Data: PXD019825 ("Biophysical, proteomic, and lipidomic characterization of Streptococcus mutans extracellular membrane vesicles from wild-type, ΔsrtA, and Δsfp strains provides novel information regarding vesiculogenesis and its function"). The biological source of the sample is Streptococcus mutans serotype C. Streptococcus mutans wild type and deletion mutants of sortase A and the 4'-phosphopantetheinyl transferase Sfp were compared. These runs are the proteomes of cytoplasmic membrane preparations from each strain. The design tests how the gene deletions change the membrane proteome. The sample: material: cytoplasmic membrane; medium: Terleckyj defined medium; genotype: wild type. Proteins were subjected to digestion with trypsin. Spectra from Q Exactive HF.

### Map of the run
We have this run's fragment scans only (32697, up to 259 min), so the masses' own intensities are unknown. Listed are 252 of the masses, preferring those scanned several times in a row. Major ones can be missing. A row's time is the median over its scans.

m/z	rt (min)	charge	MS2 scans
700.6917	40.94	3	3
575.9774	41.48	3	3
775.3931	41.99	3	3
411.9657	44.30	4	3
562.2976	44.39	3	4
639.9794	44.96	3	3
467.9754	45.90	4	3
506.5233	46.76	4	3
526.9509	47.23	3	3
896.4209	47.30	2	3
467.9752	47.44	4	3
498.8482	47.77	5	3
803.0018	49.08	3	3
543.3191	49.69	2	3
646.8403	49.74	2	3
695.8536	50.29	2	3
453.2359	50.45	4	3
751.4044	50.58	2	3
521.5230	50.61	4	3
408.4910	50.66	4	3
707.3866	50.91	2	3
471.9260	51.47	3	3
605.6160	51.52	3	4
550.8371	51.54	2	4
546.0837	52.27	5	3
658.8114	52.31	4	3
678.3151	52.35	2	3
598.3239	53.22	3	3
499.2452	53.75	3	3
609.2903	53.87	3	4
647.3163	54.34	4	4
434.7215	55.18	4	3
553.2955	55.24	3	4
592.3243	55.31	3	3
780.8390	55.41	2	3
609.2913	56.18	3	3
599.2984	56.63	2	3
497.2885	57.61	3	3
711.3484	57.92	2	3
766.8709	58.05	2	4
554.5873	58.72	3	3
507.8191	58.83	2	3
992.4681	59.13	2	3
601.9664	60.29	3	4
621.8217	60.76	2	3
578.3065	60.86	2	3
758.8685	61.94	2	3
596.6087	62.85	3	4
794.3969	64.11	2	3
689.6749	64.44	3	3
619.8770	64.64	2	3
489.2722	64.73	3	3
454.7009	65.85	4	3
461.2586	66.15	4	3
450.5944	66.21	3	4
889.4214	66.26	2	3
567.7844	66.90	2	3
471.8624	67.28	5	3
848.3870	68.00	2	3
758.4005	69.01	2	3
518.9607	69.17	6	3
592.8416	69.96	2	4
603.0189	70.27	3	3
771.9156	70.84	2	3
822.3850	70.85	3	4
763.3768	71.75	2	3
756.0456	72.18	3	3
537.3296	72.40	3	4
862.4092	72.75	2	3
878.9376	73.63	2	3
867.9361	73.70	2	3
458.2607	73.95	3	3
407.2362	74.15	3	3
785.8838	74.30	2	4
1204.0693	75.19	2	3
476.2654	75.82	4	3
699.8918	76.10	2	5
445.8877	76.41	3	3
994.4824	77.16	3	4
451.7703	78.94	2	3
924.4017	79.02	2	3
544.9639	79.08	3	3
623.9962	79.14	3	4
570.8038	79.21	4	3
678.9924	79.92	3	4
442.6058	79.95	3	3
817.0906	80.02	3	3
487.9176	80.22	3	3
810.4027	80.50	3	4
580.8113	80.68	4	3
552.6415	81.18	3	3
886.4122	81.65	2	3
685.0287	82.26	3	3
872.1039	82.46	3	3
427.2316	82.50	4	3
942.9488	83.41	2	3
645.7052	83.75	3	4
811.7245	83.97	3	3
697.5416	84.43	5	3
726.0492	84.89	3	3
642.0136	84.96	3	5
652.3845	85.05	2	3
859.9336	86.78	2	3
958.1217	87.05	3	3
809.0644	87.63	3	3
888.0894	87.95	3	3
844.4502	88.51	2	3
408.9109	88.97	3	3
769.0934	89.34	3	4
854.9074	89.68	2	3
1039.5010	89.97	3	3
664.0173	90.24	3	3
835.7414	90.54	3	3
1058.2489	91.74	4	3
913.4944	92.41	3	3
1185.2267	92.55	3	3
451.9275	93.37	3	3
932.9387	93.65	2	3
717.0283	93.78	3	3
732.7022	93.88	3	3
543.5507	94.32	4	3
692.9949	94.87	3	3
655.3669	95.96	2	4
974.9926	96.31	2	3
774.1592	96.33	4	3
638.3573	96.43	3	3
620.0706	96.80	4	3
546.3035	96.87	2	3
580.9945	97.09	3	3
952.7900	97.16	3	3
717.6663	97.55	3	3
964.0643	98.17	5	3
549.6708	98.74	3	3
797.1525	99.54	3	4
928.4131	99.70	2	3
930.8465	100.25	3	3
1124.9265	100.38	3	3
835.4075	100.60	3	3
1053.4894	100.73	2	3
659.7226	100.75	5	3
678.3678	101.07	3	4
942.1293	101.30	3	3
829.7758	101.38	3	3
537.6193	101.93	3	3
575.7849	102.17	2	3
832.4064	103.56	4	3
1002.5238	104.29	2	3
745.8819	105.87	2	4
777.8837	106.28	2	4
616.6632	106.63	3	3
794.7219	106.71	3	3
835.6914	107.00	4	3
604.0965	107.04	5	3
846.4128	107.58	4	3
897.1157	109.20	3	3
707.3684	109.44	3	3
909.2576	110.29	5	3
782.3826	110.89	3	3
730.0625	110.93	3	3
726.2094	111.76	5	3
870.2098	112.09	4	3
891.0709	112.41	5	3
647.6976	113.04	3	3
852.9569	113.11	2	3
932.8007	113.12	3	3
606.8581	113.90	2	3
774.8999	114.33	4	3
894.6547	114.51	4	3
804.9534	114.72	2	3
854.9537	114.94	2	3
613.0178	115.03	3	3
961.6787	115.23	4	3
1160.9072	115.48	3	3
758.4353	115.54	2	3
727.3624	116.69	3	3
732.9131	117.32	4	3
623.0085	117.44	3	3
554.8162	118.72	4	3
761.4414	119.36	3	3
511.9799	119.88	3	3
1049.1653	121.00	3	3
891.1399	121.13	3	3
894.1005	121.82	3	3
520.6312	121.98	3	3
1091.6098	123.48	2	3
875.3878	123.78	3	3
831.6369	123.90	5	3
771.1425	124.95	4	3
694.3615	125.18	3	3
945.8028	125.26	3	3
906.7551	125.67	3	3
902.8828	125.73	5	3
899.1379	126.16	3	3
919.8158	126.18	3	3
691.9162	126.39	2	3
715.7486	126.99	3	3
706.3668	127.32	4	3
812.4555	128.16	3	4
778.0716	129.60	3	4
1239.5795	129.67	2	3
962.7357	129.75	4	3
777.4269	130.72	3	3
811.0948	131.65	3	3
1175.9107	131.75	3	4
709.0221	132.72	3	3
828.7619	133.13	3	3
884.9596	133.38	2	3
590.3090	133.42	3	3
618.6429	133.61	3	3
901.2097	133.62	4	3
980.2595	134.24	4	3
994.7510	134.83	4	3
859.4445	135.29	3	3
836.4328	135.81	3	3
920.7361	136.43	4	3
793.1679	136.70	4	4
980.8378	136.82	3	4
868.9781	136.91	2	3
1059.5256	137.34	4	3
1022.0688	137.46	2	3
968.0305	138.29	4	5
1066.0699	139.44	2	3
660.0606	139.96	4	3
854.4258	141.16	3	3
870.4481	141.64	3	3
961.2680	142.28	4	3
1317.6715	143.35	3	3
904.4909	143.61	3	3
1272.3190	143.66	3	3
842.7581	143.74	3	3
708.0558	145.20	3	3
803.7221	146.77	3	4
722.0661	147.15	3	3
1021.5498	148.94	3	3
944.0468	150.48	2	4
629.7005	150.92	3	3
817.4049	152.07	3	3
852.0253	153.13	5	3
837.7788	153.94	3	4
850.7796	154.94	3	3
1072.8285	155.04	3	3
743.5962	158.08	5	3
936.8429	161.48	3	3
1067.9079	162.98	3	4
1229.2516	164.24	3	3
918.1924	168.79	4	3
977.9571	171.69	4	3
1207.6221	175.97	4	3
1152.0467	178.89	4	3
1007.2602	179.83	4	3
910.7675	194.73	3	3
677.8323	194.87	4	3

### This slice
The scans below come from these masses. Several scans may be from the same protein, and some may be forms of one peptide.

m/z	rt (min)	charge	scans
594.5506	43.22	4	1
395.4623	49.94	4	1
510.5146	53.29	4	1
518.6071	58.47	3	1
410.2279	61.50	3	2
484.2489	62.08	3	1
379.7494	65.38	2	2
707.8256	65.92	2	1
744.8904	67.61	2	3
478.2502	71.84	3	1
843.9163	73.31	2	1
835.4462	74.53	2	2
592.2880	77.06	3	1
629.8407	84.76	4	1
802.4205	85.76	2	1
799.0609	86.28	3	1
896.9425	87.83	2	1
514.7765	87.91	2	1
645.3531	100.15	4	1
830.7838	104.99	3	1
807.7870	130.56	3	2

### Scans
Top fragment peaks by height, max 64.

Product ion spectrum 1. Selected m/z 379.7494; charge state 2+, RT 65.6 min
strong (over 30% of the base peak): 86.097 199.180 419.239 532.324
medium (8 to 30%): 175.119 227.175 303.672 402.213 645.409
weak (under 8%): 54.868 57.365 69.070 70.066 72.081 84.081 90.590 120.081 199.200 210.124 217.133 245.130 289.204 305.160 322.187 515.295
Assigned peaks: no assignments
Rank 1: not identified

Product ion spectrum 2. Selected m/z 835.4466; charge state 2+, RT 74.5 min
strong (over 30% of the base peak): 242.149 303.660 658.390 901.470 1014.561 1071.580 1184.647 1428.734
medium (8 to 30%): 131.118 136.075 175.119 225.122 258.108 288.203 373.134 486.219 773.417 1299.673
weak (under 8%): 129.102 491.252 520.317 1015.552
Assigned peaks: 175.12 y1 | 288.20 y2 | 658.39 y5 | 773.42 y6 | 901.47 y7 | 1014.56 y8 | 1071.58 y9 | 1428.73 y12 | 242.15 b2 | 486.22 b4 | 225.12 b2-NH3 | 258.11 int QE | 373.13 int QED
Rank 1: IQEDLGLQDQEILR (fairly confident)
Protein: bis(5'-nucleosyl)-tetraphosphatase (symmetrical) (yqeK, A0AAX1K272)

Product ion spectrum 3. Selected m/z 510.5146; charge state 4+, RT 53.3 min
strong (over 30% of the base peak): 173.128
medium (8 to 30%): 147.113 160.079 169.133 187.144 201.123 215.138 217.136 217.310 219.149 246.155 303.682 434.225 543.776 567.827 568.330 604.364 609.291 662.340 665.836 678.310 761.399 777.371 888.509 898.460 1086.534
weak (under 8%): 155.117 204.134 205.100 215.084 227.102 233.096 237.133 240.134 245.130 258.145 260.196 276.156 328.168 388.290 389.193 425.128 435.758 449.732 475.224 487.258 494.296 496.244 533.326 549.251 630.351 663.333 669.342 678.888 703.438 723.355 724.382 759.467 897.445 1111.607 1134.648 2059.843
Assigned peaks: 147.11 y1 | 260.20 y2 | 388.29 y3 | 759.47 y6 | 888.51 y7 | 494.30 y8^2 | 1134.65 y9 | 567.83 y9^2 | 233.10 b2 | 475.22 b4 | 435.76 y7-H2O^2 | 215.08 b2-H2O | 328.17 b3-H2O | 205.10 a2 | 568.33 y9^2 isotope
Rank 1: MTIEEDSVFVEKQDKLK (fairly confident)
Protein: UDP-N-acetylglucosamine 1-carboxyvinyltransferase 2 (murA2, Q8DT24)

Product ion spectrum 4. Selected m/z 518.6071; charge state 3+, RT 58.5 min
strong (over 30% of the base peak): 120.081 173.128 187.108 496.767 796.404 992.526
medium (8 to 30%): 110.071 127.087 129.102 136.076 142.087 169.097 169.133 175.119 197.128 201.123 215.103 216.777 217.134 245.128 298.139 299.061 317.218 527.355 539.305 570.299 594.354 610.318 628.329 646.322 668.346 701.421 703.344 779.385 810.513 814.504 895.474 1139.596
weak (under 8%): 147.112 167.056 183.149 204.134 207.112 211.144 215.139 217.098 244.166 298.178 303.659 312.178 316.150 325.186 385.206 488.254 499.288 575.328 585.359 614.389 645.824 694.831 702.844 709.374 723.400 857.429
Assigned peaks: 175.12 y1 | 312.18 y2 | 539.31 y4 | 668.35 y5 | 796.40 y6 | 895.47 y7 | 992.53 y8 | 496.77 y8^2 | 1139.60 y9 | 570.30 y9^2 | 215.10 b2 | 316.15 b3 | 779.39 y6-NH3 | 488.25 y8-NH3^2 | 298.14 b3-H2O | 187.11 a2 | 169.13 int PV-CO | 173.13 int VT-CO | 197.13 int PV | 201.12 int VT | 217.13 int FP-CO | 245.13 int FP | 325.19 int PVQ | 110.07 imm. H | 120.08 imm. F
Rank 1: DVTVFPVQENIHR (confident)
Protein: N5-carboxyaminoimidazole ribonucleotide synthase (purK, Q8DWJ4)
Probable co-eluting peptide: EIKQEIISSPLIGK (3+, m/z 518.97): 147.11 y1 | 204.13 y2 | 317.22 y3 | 499.29 b4 | 527.36 y5 | 614.39 y6 | 628.33 b5 | 701.42 y7 | 814.50 y8

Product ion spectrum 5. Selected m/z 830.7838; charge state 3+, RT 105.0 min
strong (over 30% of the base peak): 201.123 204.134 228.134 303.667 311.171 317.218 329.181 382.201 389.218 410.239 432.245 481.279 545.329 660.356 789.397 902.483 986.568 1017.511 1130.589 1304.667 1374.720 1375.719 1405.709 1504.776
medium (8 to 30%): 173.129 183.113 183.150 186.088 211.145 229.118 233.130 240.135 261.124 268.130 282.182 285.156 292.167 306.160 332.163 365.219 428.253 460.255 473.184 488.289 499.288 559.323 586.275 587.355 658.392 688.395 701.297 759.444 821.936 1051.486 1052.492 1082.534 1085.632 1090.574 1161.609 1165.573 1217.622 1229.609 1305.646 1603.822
Assigned peaks: 204.13 y2 | 317.22 y3 | 432.25 y4 | 545.33 y5 | 660.36 y6 | 789.40 y7 | 902.48 y8 | 1017.51 y9 | 1130.59 y10 | 1217.62 y11 | 1304.67 y12 | 1405.71 y13 | 1504.78 y14 | 228.13 b3 | 329.18 b4 | 428.25 b5 | 499.29 b6 | 986.57 b10 | 1085.63 b11 | 311.17 b4-H2O | 410.24 b5-H2O | 481.28 b6-H2O | 173.13 int VT-CO | 183.11 int VT-H2O | 201.12 int VT | 229.12 int LD | 233.13 int PY-CO | 261.12 int PY | 292.17 int YK | 332.16 int APY | 389.22 int PYK | 460.26 int APYK | 473.18 int DLED | 488.29 int PYKV | 587.36 int PYKVV
Rank 1: AGVTVAPYKVVTSSLDLEDLDLGK (confident)
Protein: N5-carboxyaminoimidazole ribonucleotide synthase (purK, Q8DWJ4)

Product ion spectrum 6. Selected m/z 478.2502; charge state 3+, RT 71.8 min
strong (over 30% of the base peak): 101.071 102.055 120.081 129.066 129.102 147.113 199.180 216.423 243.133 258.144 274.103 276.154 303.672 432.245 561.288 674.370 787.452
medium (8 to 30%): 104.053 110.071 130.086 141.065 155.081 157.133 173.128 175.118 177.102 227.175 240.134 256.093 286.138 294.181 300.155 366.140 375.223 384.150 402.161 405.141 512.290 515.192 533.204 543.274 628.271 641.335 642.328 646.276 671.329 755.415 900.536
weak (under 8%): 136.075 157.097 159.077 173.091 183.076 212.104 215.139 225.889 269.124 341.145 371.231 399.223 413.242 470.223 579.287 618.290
Assigned peaks: 147.11 y1 | 276.15 y2 | 375.22 y3 | 432.25 y4 | 561.29 y5 | 674.37 y6 | 787.45 y7 | 900.54 y8 | 129.07 b2 | 402.16 b5 | 533.20 b6 | 646.28 b7 | 129.10 y1-H2O | 130.09 y1-NH3 | 258.14 y2-H2O | 543.27 y5-H2O | 269.12 b4-H2O | 384.15 b5-H2O | 515.19 b6-H2O | 628.27 b7-H2O | 101.07 a2 | 618.29 a7 | 141.07 int GT-H2O | 157.10 int GV | 159.08 int GT | 199.18 int II-CO | 215.14 int IE-CO | 227.18 int II | 243.13 int IE | 256.09 int GTD-H2O | 274.10 int GTD | 286.14 int EGV | 300.16 int IEG | 399.22 int IEGV | 405.14 int GTDM | 413.24 int IIEG | 102.06 imm. E | 104.05 imm. M
Rank 1: GAGTDMIIIEGVEK (confident)
Protein: UDP-N-acetylglucosamine 1-carboxyvinyltransferase 2 (murA2, Q8DT24)

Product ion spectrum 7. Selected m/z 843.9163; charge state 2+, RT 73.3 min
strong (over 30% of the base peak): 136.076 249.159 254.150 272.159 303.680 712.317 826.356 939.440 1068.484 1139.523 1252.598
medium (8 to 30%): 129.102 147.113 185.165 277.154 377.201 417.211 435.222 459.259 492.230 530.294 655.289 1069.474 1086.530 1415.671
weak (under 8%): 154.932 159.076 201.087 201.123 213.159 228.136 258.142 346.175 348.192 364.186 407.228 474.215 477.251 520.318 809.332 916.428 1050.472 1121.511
Assigned peaks: 147.11 y1 | 377.20 y3 | 492.23 y4 | 655.29 y5 | 712.32 y6 | 826.36 y7 | 939.44 y8 | 1068.48 y9 | 1139.52 y10 | 1252.60 y11 | 1415.67 y12 | 159.08 b2 | 272.16 b3 | 435.22 b4 | 129.10 y1-H2O | 258.14 y2-H2O | 474.22 y4-H2O | 809.33 y7-NH3 | 1050.47 y9-H2O | 1121.51 y10-H2O | 254.15 b3-H2O | 417.21 b4-H2O | 530.29 b5-H2O | 407.23 a4 | 201.09 int AE | 201.12 int SI | 228.14 int IN | 249.16 int IY-CO | 277.15 int IY | 346.18 int SIY-H2O | 348.19 int YLA | 364.19 int SIY | 136.08 imm. Y
Rank 1: ASIYLAEINGYDTEK (confident)
Protein: bis(5'-nucleosyl)-tetraphosphatase (symmetrical) (yqeK, A0AAX1K272)

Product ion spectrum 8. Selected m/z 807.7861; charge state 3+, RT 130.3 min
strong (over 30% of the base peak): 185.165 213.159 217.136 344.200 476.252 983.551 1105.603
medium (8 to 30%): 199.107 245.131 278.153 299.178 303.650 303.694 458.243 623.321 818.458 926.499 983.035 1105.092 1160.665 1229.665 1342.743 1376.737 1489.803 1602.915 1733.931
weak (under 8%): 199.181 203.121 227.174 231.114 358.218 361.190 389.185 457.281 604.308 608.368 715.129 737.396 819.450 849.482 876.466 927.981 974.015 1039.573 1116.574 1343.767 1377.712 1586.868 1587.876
Assigned peaks: 278.15 y2 | 476.25 y4 | 623.32 y5 | 849.48 y7 | 818.46 y14^2 | 926.50 y16^2 | 983.04 y17^2 | 1039.57 y18^2 | 1105.09 y19^2 | 213.16 b2 | 344.20 b3 | 457.28 b4 | 737.40 b13^2 | 361.19 y3-H2O | 458.24 y4-H2O | 303.65 y5-NH3^2 | 1733.93 y15-NH3 | 974.02 y17-H2O^2 | 185.17 a2 | 199.11 int PT | 199.18 int LL-CO | 203.12 int VM-CO | 217.14 int ML-CO | 227.17 int LL | 231.11 int VM | 245.13 int ML | 358.22 int MLL
Rank 1: LVMLLTDTTTIRDVLLFPTMK (confident)
Protein: Lysine--tRNA ligase (lysS, Q8DUW8)

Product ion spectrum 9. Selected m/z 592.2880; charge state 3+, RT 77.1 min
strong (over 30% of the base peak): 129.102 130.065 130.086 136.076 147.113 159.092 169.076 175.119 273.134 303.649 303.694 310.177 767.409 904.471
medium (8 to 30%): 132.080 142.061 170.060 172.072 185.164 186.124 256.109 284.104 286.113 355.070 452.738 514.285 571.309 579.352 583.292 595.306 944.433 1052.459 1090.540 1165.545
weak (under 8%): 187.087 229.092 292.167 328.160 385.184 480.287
Assigned peaks: 147.11 y1 | 310.18 y2 | 480.29 y4 | 579.35 y5 | 767.41 y7 | 904.47 y8 | 452.74 y8^2 | 1090.54 y9 | 595.31 y10^2 | 129.10 y1-H2O | 130.09 y1-NH3 | 292.17 y2-H2O | 284.10 b2-NH3 | 273.13 a2 | 172.07 int GN | 229.09 int NN | 286.11 int GNN | 328.16 int NNV | 385.18 int GNNV | 136.08 imm. Y | 159.09 imm. W
Rank 1: NWGNNVWHGMVGIYK (confident)
Protein: bis(5'-nucleosyl)-tetraphosphatase (symmetrical) (yqeK, A0AAX1K272)

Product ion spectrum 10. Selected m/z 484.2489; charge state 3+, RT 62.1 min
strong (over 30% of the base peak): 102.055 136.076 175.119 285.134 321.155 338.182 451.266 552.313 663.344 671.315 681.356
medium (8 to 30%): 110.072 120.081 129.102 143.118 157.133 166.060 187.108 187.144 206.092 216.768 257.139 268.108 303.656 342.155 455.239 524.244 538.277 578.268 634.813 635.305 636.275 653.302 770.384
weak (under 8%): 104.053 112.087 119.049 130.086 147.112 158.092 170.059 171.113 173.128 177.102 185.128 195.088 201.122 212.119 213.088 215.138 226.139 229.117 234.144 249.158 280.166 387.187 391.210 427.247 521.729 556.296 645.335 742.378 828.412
Assigned peaks: 175.12 y1 | 338.18 y2 | 451.27 y3 | 226.14 y3^2 | 552.31 y4 | 681.36 y5 | 285.13 b2 | 342.16 b3 | 455.24 b4 | 671.32 b6 | 770.38 b7 | 158.09 y1-NH3 | 321.16 y2-NH3 | 663.34 y5-H2O | 538.28 b5-H2O | 653.30 b6-H2O | 257.14 a2 | 427.25 a4 | 143.12 int GL-CO | 171.11 int GL | 187.14 int LT-CO | 195.09 int HG | 201.12 int VE-CO | 215.14 int LT | 229.12 int VE | 387.19 int GLTD | 102.06 imm. E | 110.07 imm. H | 112.09 imm. R-NH3 | 120.08 imm. F | 136.08 imm. Y
Rank 1: FHGLTDVETIYR (confident)
Protein: Lysine--tRNA ligase (lysS, Q8DUW8)

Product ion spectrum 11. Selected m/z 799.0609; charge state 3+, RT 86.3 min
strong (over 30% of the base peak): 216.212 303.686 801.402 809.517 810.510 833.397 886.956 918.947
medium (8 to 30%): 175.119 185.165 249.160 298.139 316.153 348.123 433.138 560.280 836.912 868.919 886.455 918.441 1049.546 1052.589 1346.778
Assigned peaks: 175.12 y1 | 833.40 y14^2 | 868.92 y15^2 | 918.44 y16^2 | 316.15 b3 | 560.28 b5 | 801.40 y14-CH4SO^2 | 886.46 y16-CH4SO^2 | 298.14 b3-H2O | 886.96 y16-CH4SO^2 isotope
Rank 1: VSEMIVAPYDDVDALREM(ox)AVR (fairly confident)
Protein: N5-carboxyaminoimidazole ribonucleotide synthase (purK, Q8DWJ4)

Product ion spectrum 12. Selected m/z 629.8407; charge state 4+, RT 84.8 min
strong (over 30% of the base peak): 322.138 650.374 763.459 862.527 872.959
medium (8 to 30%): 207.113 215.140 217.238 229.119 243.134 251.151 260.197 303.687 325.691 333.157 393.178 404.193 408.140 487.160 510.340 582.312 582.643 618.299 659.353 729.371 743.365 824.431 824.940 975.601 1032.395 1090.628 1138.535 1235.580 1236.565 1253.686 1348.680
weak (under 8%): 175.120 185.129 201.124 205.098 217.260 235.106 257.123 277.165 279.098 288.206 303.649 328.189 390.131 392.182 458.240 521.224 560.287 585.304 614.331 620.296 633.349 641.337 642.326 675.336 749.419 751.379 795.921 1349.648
Assigned peaks: 260.20 y2 | 510.34 y4 | 795.92 y14^2 | 824.43 y15^2 | 872.96 y16^2 | 582.31 y16^3 | 205.10 b2 | 333.16 b3 | 404.19 b4 | 659.35 b7 | 585.30 b6-NH3 | 641.34 b7-H2O | 642.33 b7-NH3 | 582.64 y16^3 isotope
Rank 1: FGQAVVGLPGGC(cam)DLGPRPIDLHLK (fairly confident)
Protein: a variant or close relative of UDP-N-acetylglucosamine 1-carboxyvinyltransferase 2 (murA2, Q8DT24)
Probable co-eluting peptide: TGYAIEYDIVLPHQLR (3+, m/z 630.00): 175.12 y1 | 288.21 y2 | 322.14 b3 | 393.18 b4 | 650.37 y5 | 763.46 y6 | 862.53 y7

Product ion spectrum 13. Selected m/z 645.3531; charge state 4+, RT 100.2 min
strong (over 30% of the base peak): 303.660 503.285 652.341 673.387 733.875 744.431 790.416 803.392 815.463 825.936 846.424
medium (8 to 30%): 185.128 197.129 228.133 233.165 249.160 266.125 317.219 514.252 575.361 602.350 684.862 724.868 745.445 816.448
Assigned peaks: 317.22 y3 | 503.29 y5 | 602.35 y6 | 673.39 y7 | 744.43 y8 | 815.46 y9 | 266.13 b2 | 652.34 b12^2 | 733.88 b13^2 | 790.42 b14^2 | 825.94 b15^2 | 724.87 b13-H2O^2 | 185.13 int IA | 228.13 int QV
Rank 1: HQVIPDRIEAGSYIALAAAVGEGIK (fairly confident)
Protein: UDP-N-acetylglucosamine 1-carboxyvinyltransferase 2 (murA2, Q8DT24)

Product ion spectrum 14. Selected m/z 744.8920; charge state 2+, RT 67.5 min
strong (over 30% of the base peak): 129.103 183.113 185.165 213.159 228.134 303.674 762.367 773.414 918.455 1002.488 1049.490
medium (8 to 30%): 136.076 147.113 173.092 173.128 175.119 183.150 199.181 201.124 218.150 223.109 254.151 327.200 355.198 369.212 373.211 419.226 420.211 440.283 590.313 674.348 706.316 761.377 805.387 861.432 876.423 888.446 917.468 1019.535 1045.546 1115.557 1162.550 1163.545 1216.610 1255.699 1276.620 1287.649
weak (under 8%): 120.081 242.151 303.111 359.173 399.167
Assigned peaks: no assignments
Rank 1: unidentified
Seems to contain ions of: VTATINDVAEAVER (2+, m/z 744.39): 175.12 y1 | 201.12 b2 | 373.21 b4 | 674.35 y6 | 773.41 y7 | 888.45 y8 | 1002.49 y9 | 1216.61 y11 | 1287.65 y12

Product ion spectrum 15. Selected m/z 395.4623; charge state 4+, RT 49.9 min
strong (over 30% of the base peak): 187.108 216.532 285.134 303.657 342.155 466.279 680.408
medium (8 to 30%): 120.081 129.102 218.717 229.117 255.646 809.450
Compared with scan 10, the neutral mass is about 128.10 Da heavier. The peaks in common include scan 10's b2 and b3. Moved by the same mass: scan 10's y2 to 466.28 (y3 here), y4 to 680.41 (y5 here), y5 to 809.45 (y6 here).
Assigned peaks: 466.28 y3 | 680.41 y5 | 809.45 y6 | 285.13 b2 | 342.16 b3 | 129.10 y1-H2O | 229.12 int VE | 120.08 imm. F
Rank 1: FHGLTDVETIYRK (fairly confident)
Protein: Lysine--tRNA ligase (lysS, Q8DUW8)

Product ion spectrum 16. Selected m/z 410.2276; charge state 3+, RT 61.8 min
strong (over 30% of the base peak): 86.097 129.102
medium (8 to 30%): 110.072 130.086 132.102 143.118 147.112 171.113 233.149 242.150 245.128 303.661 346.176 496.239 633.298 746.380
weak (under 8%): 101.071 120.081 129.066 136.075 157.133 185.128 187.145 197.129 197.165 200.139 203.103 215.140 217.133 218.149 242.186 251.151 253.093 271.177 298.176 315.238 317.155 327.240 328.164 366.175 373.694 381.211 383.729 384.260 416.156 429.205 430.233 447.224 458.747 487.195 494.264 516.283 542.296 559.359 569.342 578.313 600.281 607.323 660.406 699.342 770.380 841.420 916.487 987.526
Assigned peaks: 147.11 y1 | 218.15 y2 | 381.21 y3 | 496.24 y4 | 633.30 y5 | 317.16 y5^2 | 746.38 y6 | 373.69 y6^2 | 430.23 y7^2 | 916.49 y8 | 458.75 y8^2 | 987.53 y9 | 494.26 y9^2 | 129.07 b2 | 242.15 b3 | 129.10 y1-H2O | 130.09 y1-NH3 | 200.14 y2-H2O | 542.30 y10-NH3^2 | 101.07 a2 | 143.12 int GL-CO | 157.13 int LA-CO | 171.11 int GL | 185.13 int LA | 251.15 int LH | 253.09 int HD | 366.18 int LHD | 416.16 int HDY | 487.20 int HDYA | 86.10 imm. L/I | 110.07 imm. H | 136.08 imm. Y
Rank 1: AGLAGLLHDYAK (confident)
Protein: bis(5'-nucleosyl)-tetraphosphatase (symmetrical) (yqeK, A0AAX1K272)

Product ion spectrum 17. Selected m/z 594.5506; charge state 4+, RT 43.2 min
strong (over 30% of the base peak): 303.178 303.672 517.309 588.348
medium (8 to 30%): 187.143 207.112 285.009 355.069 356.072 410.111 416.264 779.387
Assigned peaks: 303.18 y3 | 416.26 y4 | 517.31 y5 | 588.35 y6 | 779.39 b13^2 | 207.11 a2
Rank 1: YADKTKEELHDINETATIAGR (fairly confident)
Protein: Lysine--tRNA ligase (lysS, Q8DUW8)

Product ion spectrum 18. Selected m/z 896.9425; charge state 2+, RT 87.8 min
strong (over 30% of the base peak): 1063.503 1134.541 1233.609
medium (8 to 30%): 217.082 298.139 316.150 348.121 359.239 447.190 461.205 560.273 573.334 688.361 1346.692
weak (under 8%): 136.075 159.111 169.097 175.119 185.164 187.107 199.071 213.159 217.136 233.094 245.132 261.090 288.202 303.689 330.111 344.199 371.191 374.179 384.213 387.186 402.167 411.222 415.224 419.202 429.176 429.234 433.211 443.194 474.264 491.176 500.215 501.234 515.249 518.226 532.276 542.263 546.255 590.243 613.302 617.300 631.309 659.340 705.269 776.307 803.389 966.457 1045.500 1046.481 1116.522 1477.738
Relative to scan 11, this peptide measures about 602.29 Da lighter. Recurring here: scan 11's b3, b5 and y1.
Assigned peaks: 175.12 y1 | 288.20 y2 | 359.24 y3 | 474.26 y4 | 573.33 y5 | 688.36 y6 | 803.39 y7 | 966.46 y8 | 1063.50 y9 | 1134.54 y10 | 1233.61 y11 | 1346.69 y12 | 1477.74 y13 | 187.11 b2 | 316.15 b3 | 447.19 b4 | 560.27 b5 | 659.34 b6 | 1045.50 y9-H2O | 1046.48 y9-NH3 | 1116.52 y10-H2O | 169.10 b2-H2O | 298.14 b3-H2O | 429.18 b4-H2O | 542.26 b5-H2O | 159.11 a2 | 532.28 a5 | 185.16 int IV-CO | 199.07 int SE-H2O | 213.16 int IV | 217.08 int SE | 217.14 int MI-CO | 233.09 int EM-CO | 245.13 int MI | 261.09 int EM | 330.11 int SEM-H2O | 344.20 int MIV | 348.12 int SEM | 461.21 int SEMI | 491.18 int PYDD | 590.24 int PYDDV | 705.27 int PYDDVD | 136.08 imm. Y
Rank 1: VSEMIVAPYDDVDALR (confident)
Protein: N5-carboxyaminoimidazole ribonucleotide synthase (purK, Q8DWJ4)

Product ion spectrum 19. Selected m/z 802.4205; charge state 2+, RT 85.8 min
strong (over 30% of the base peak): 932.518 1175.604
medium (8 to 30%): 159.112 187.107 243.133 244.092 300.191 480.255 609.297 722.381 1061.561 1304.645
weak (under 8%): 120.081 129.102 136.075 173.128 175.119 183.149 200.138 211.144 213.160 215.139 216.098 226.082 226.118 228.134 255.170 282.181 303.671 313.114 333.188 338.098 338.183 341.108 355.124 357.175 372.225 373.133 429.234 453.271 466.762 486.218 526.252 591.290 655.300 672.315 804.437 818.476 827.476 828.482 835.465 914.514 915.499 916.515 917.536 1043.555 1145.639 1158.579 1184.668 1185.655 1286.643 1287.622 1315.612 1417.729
Assigned peaks: 1304.65 y12 | 300.19 b3 | 1287.62 b12 | 129.10 y1-H2O | 187.11 y2-NH3 | 1286.64 y12-H2O | 282.18 b3-H2O
Rank 1: VVTSSLDLEDLDLGK (tentative)
Protein: N5-carboxyaminoimidazole ribonucleotide synthase (purK, Q8DWJ4), if the peptide is right

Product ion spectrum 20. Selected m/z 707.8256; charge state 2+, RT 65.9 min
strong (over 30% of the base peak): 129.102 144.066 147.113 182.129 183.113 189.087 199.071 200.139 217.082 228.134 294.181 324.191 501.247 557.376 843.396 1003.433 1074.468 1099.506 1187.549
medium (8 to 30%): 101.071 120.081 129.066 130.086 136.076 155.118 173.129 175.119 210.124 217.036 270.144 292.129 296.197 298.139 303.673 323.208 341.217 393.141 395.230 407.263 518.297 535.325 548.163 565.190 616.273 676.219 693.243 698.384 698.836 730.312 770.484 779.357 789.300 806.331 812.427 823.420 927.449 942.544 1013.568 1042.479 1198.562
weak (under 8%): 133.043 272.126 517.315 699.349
Assigned peaks: 147.11 y1 | 294.18 y2 | 407.26 y3 | 535.33 y4 | 698.38 y5 | 812.43 y6 | 927.45 y7 | 1042.48 y8 | 1099.51 y9 | 1198.56 y10 | 217.08 b2 | 129.10 y1-H2O | 130.09 y1-NH3 | 517.32 y4-H2O | 518.30 y4-NH3 | 199.07 b2-H2O | 298.14 b3-H2O | 189.09 a2 | 393.14 int DNY | 101.07 imm. Q | 120.08 imm. F | 136.08 imm. Y
Rank 1: DTVGDDNYQIFK (confident)
Protein: Lysine--tRNA ligase (lysS, Q8DUW8)
Probable co-eluting peptide: QVLAC(cam)LNDYYR (2+, m/z 707.84): 175.12 y1 | 228.13 b2 | 341.22 b3 | 501.25 y3 | 616.27 y4 | 730.31 y5 | 843.40 y6 | 1074.47 y8 | 1187.55 y9

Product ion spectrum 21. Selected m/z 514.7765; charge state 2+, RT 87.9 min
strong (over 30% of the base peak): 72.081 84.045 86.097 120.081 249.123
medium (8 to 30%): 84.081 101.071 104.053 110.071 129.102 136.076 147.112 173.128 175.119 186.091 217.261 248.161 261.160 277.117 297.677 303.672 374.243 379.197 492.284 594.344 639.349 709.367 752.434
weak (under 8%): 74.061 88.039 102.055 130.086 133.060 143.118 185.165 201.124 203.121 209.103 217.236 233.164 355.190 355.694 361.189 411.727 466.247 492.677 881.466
Assigned peaks: 147.11 y1 | 248.16 y2 | 379.20 y3 | 492.28 y4 | 639.35 y5 | 752.43 y6 | 881.47 y7 | 277.12 b2 | 129.10 y1-H2O | 130.09 y1-NH3 | 361.19 y3-H2O | 249.12 a2 | 233.16 int LF-CO | 261.16 int LF | 374.24 int LFI | 74.06 imm. T | 84.05 imm. E-H2O | 84.08 imm. K-NH3 | 86.10 imm. L/I | 102.06 imm. E | 104.05 imm. M | 120.08 imm. F
Rank 1: FELFIMTK (confident)
Protein: Lysine--tRNA ligase (lysS, Q8DUW8)

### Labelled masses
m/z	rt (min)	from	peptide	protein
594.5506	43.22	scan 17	YADKTKEELHDINETATIAGR	lysS
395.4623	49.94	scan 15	FHGLTDVETIYRK	lysS
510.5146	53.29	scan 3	MTIEEDSVFVEKQDKLK	murA2
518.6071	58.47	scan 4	DVTVFPVQENIHR	purK
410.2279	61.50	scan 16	AGLAGLLHDYAK	yqeK
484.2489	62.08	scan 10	FHGLTDVETIYR	lysS
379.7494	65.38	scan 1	not assigned	-
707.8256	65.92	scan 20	DTVGDDNYQIFK	lysS
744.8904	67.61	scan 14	not assigned	-
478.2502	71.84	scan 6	GAGTDMIIIEGVEK	murA2
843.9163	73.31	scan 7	ASIYLAEINGYDTEK	yqeK
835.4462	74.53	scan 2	IQEDLGLQDQEILR	yqeK
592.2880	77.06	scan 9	NWGNNVWHGMVGIYK	yqeK
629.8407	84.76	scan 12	FGQAVVGLPGGC(cam)DLGPRPIDLHLK	a variant or close relative of murA2
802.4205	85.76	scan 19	VVTSSLDLEDLDLGK (uncertain)	purK, if the peptide is right
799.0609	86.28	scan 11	VSEMIVAPYDDVDALREM(ox)AVR	purK
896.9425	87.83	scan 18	VSEMIVAPYDDVDALR	purK
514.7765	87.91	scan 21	FELFIMTK	lysS
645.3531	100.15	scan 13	HQVIPDRIEAGSYIALAAAVGEGIK	murA2
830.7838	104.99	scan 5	AGVTVAPYKVVTSSLDLEDLDLGK	purK
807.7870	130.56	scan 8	LVMLLTDTTTIRDVLLFPTMK	lysS

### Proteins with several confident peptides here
- Scans 2, 7, 9 and 16: 4 peptides of bis(5'-nucleosyl)-tetraphosphatase (symmetrical) (yqeK, A0AAX1K272). These scans cover residues 36-62 and 84-112 of its 197 residues.
- Scans 3, 6, 12 and 13: 4 peptides of UDP-N-acetylglucosamine 1-carboxyvinyltransferase 2 (murA2, Q8DT24) or of its close relatives.
- Scans 4, 5, 11 and 18: 4 peptides of N5-carboxyaminoimidazole ribonucleotide synthase (purK, Q8DWJ4). These scans cover residues 44-64, 113-136 and 195-207 of its 363 residues. Scan 19 may belong here too.
- Scans 8, 10, 15, 17, 20 and 21: 6 peptides of Lysine--tRNA ligase (lysS, Q8DUW8). These scans cover residues 48-68, 97-108, 151-163, 408-415 and 476-496 of its 496 residues.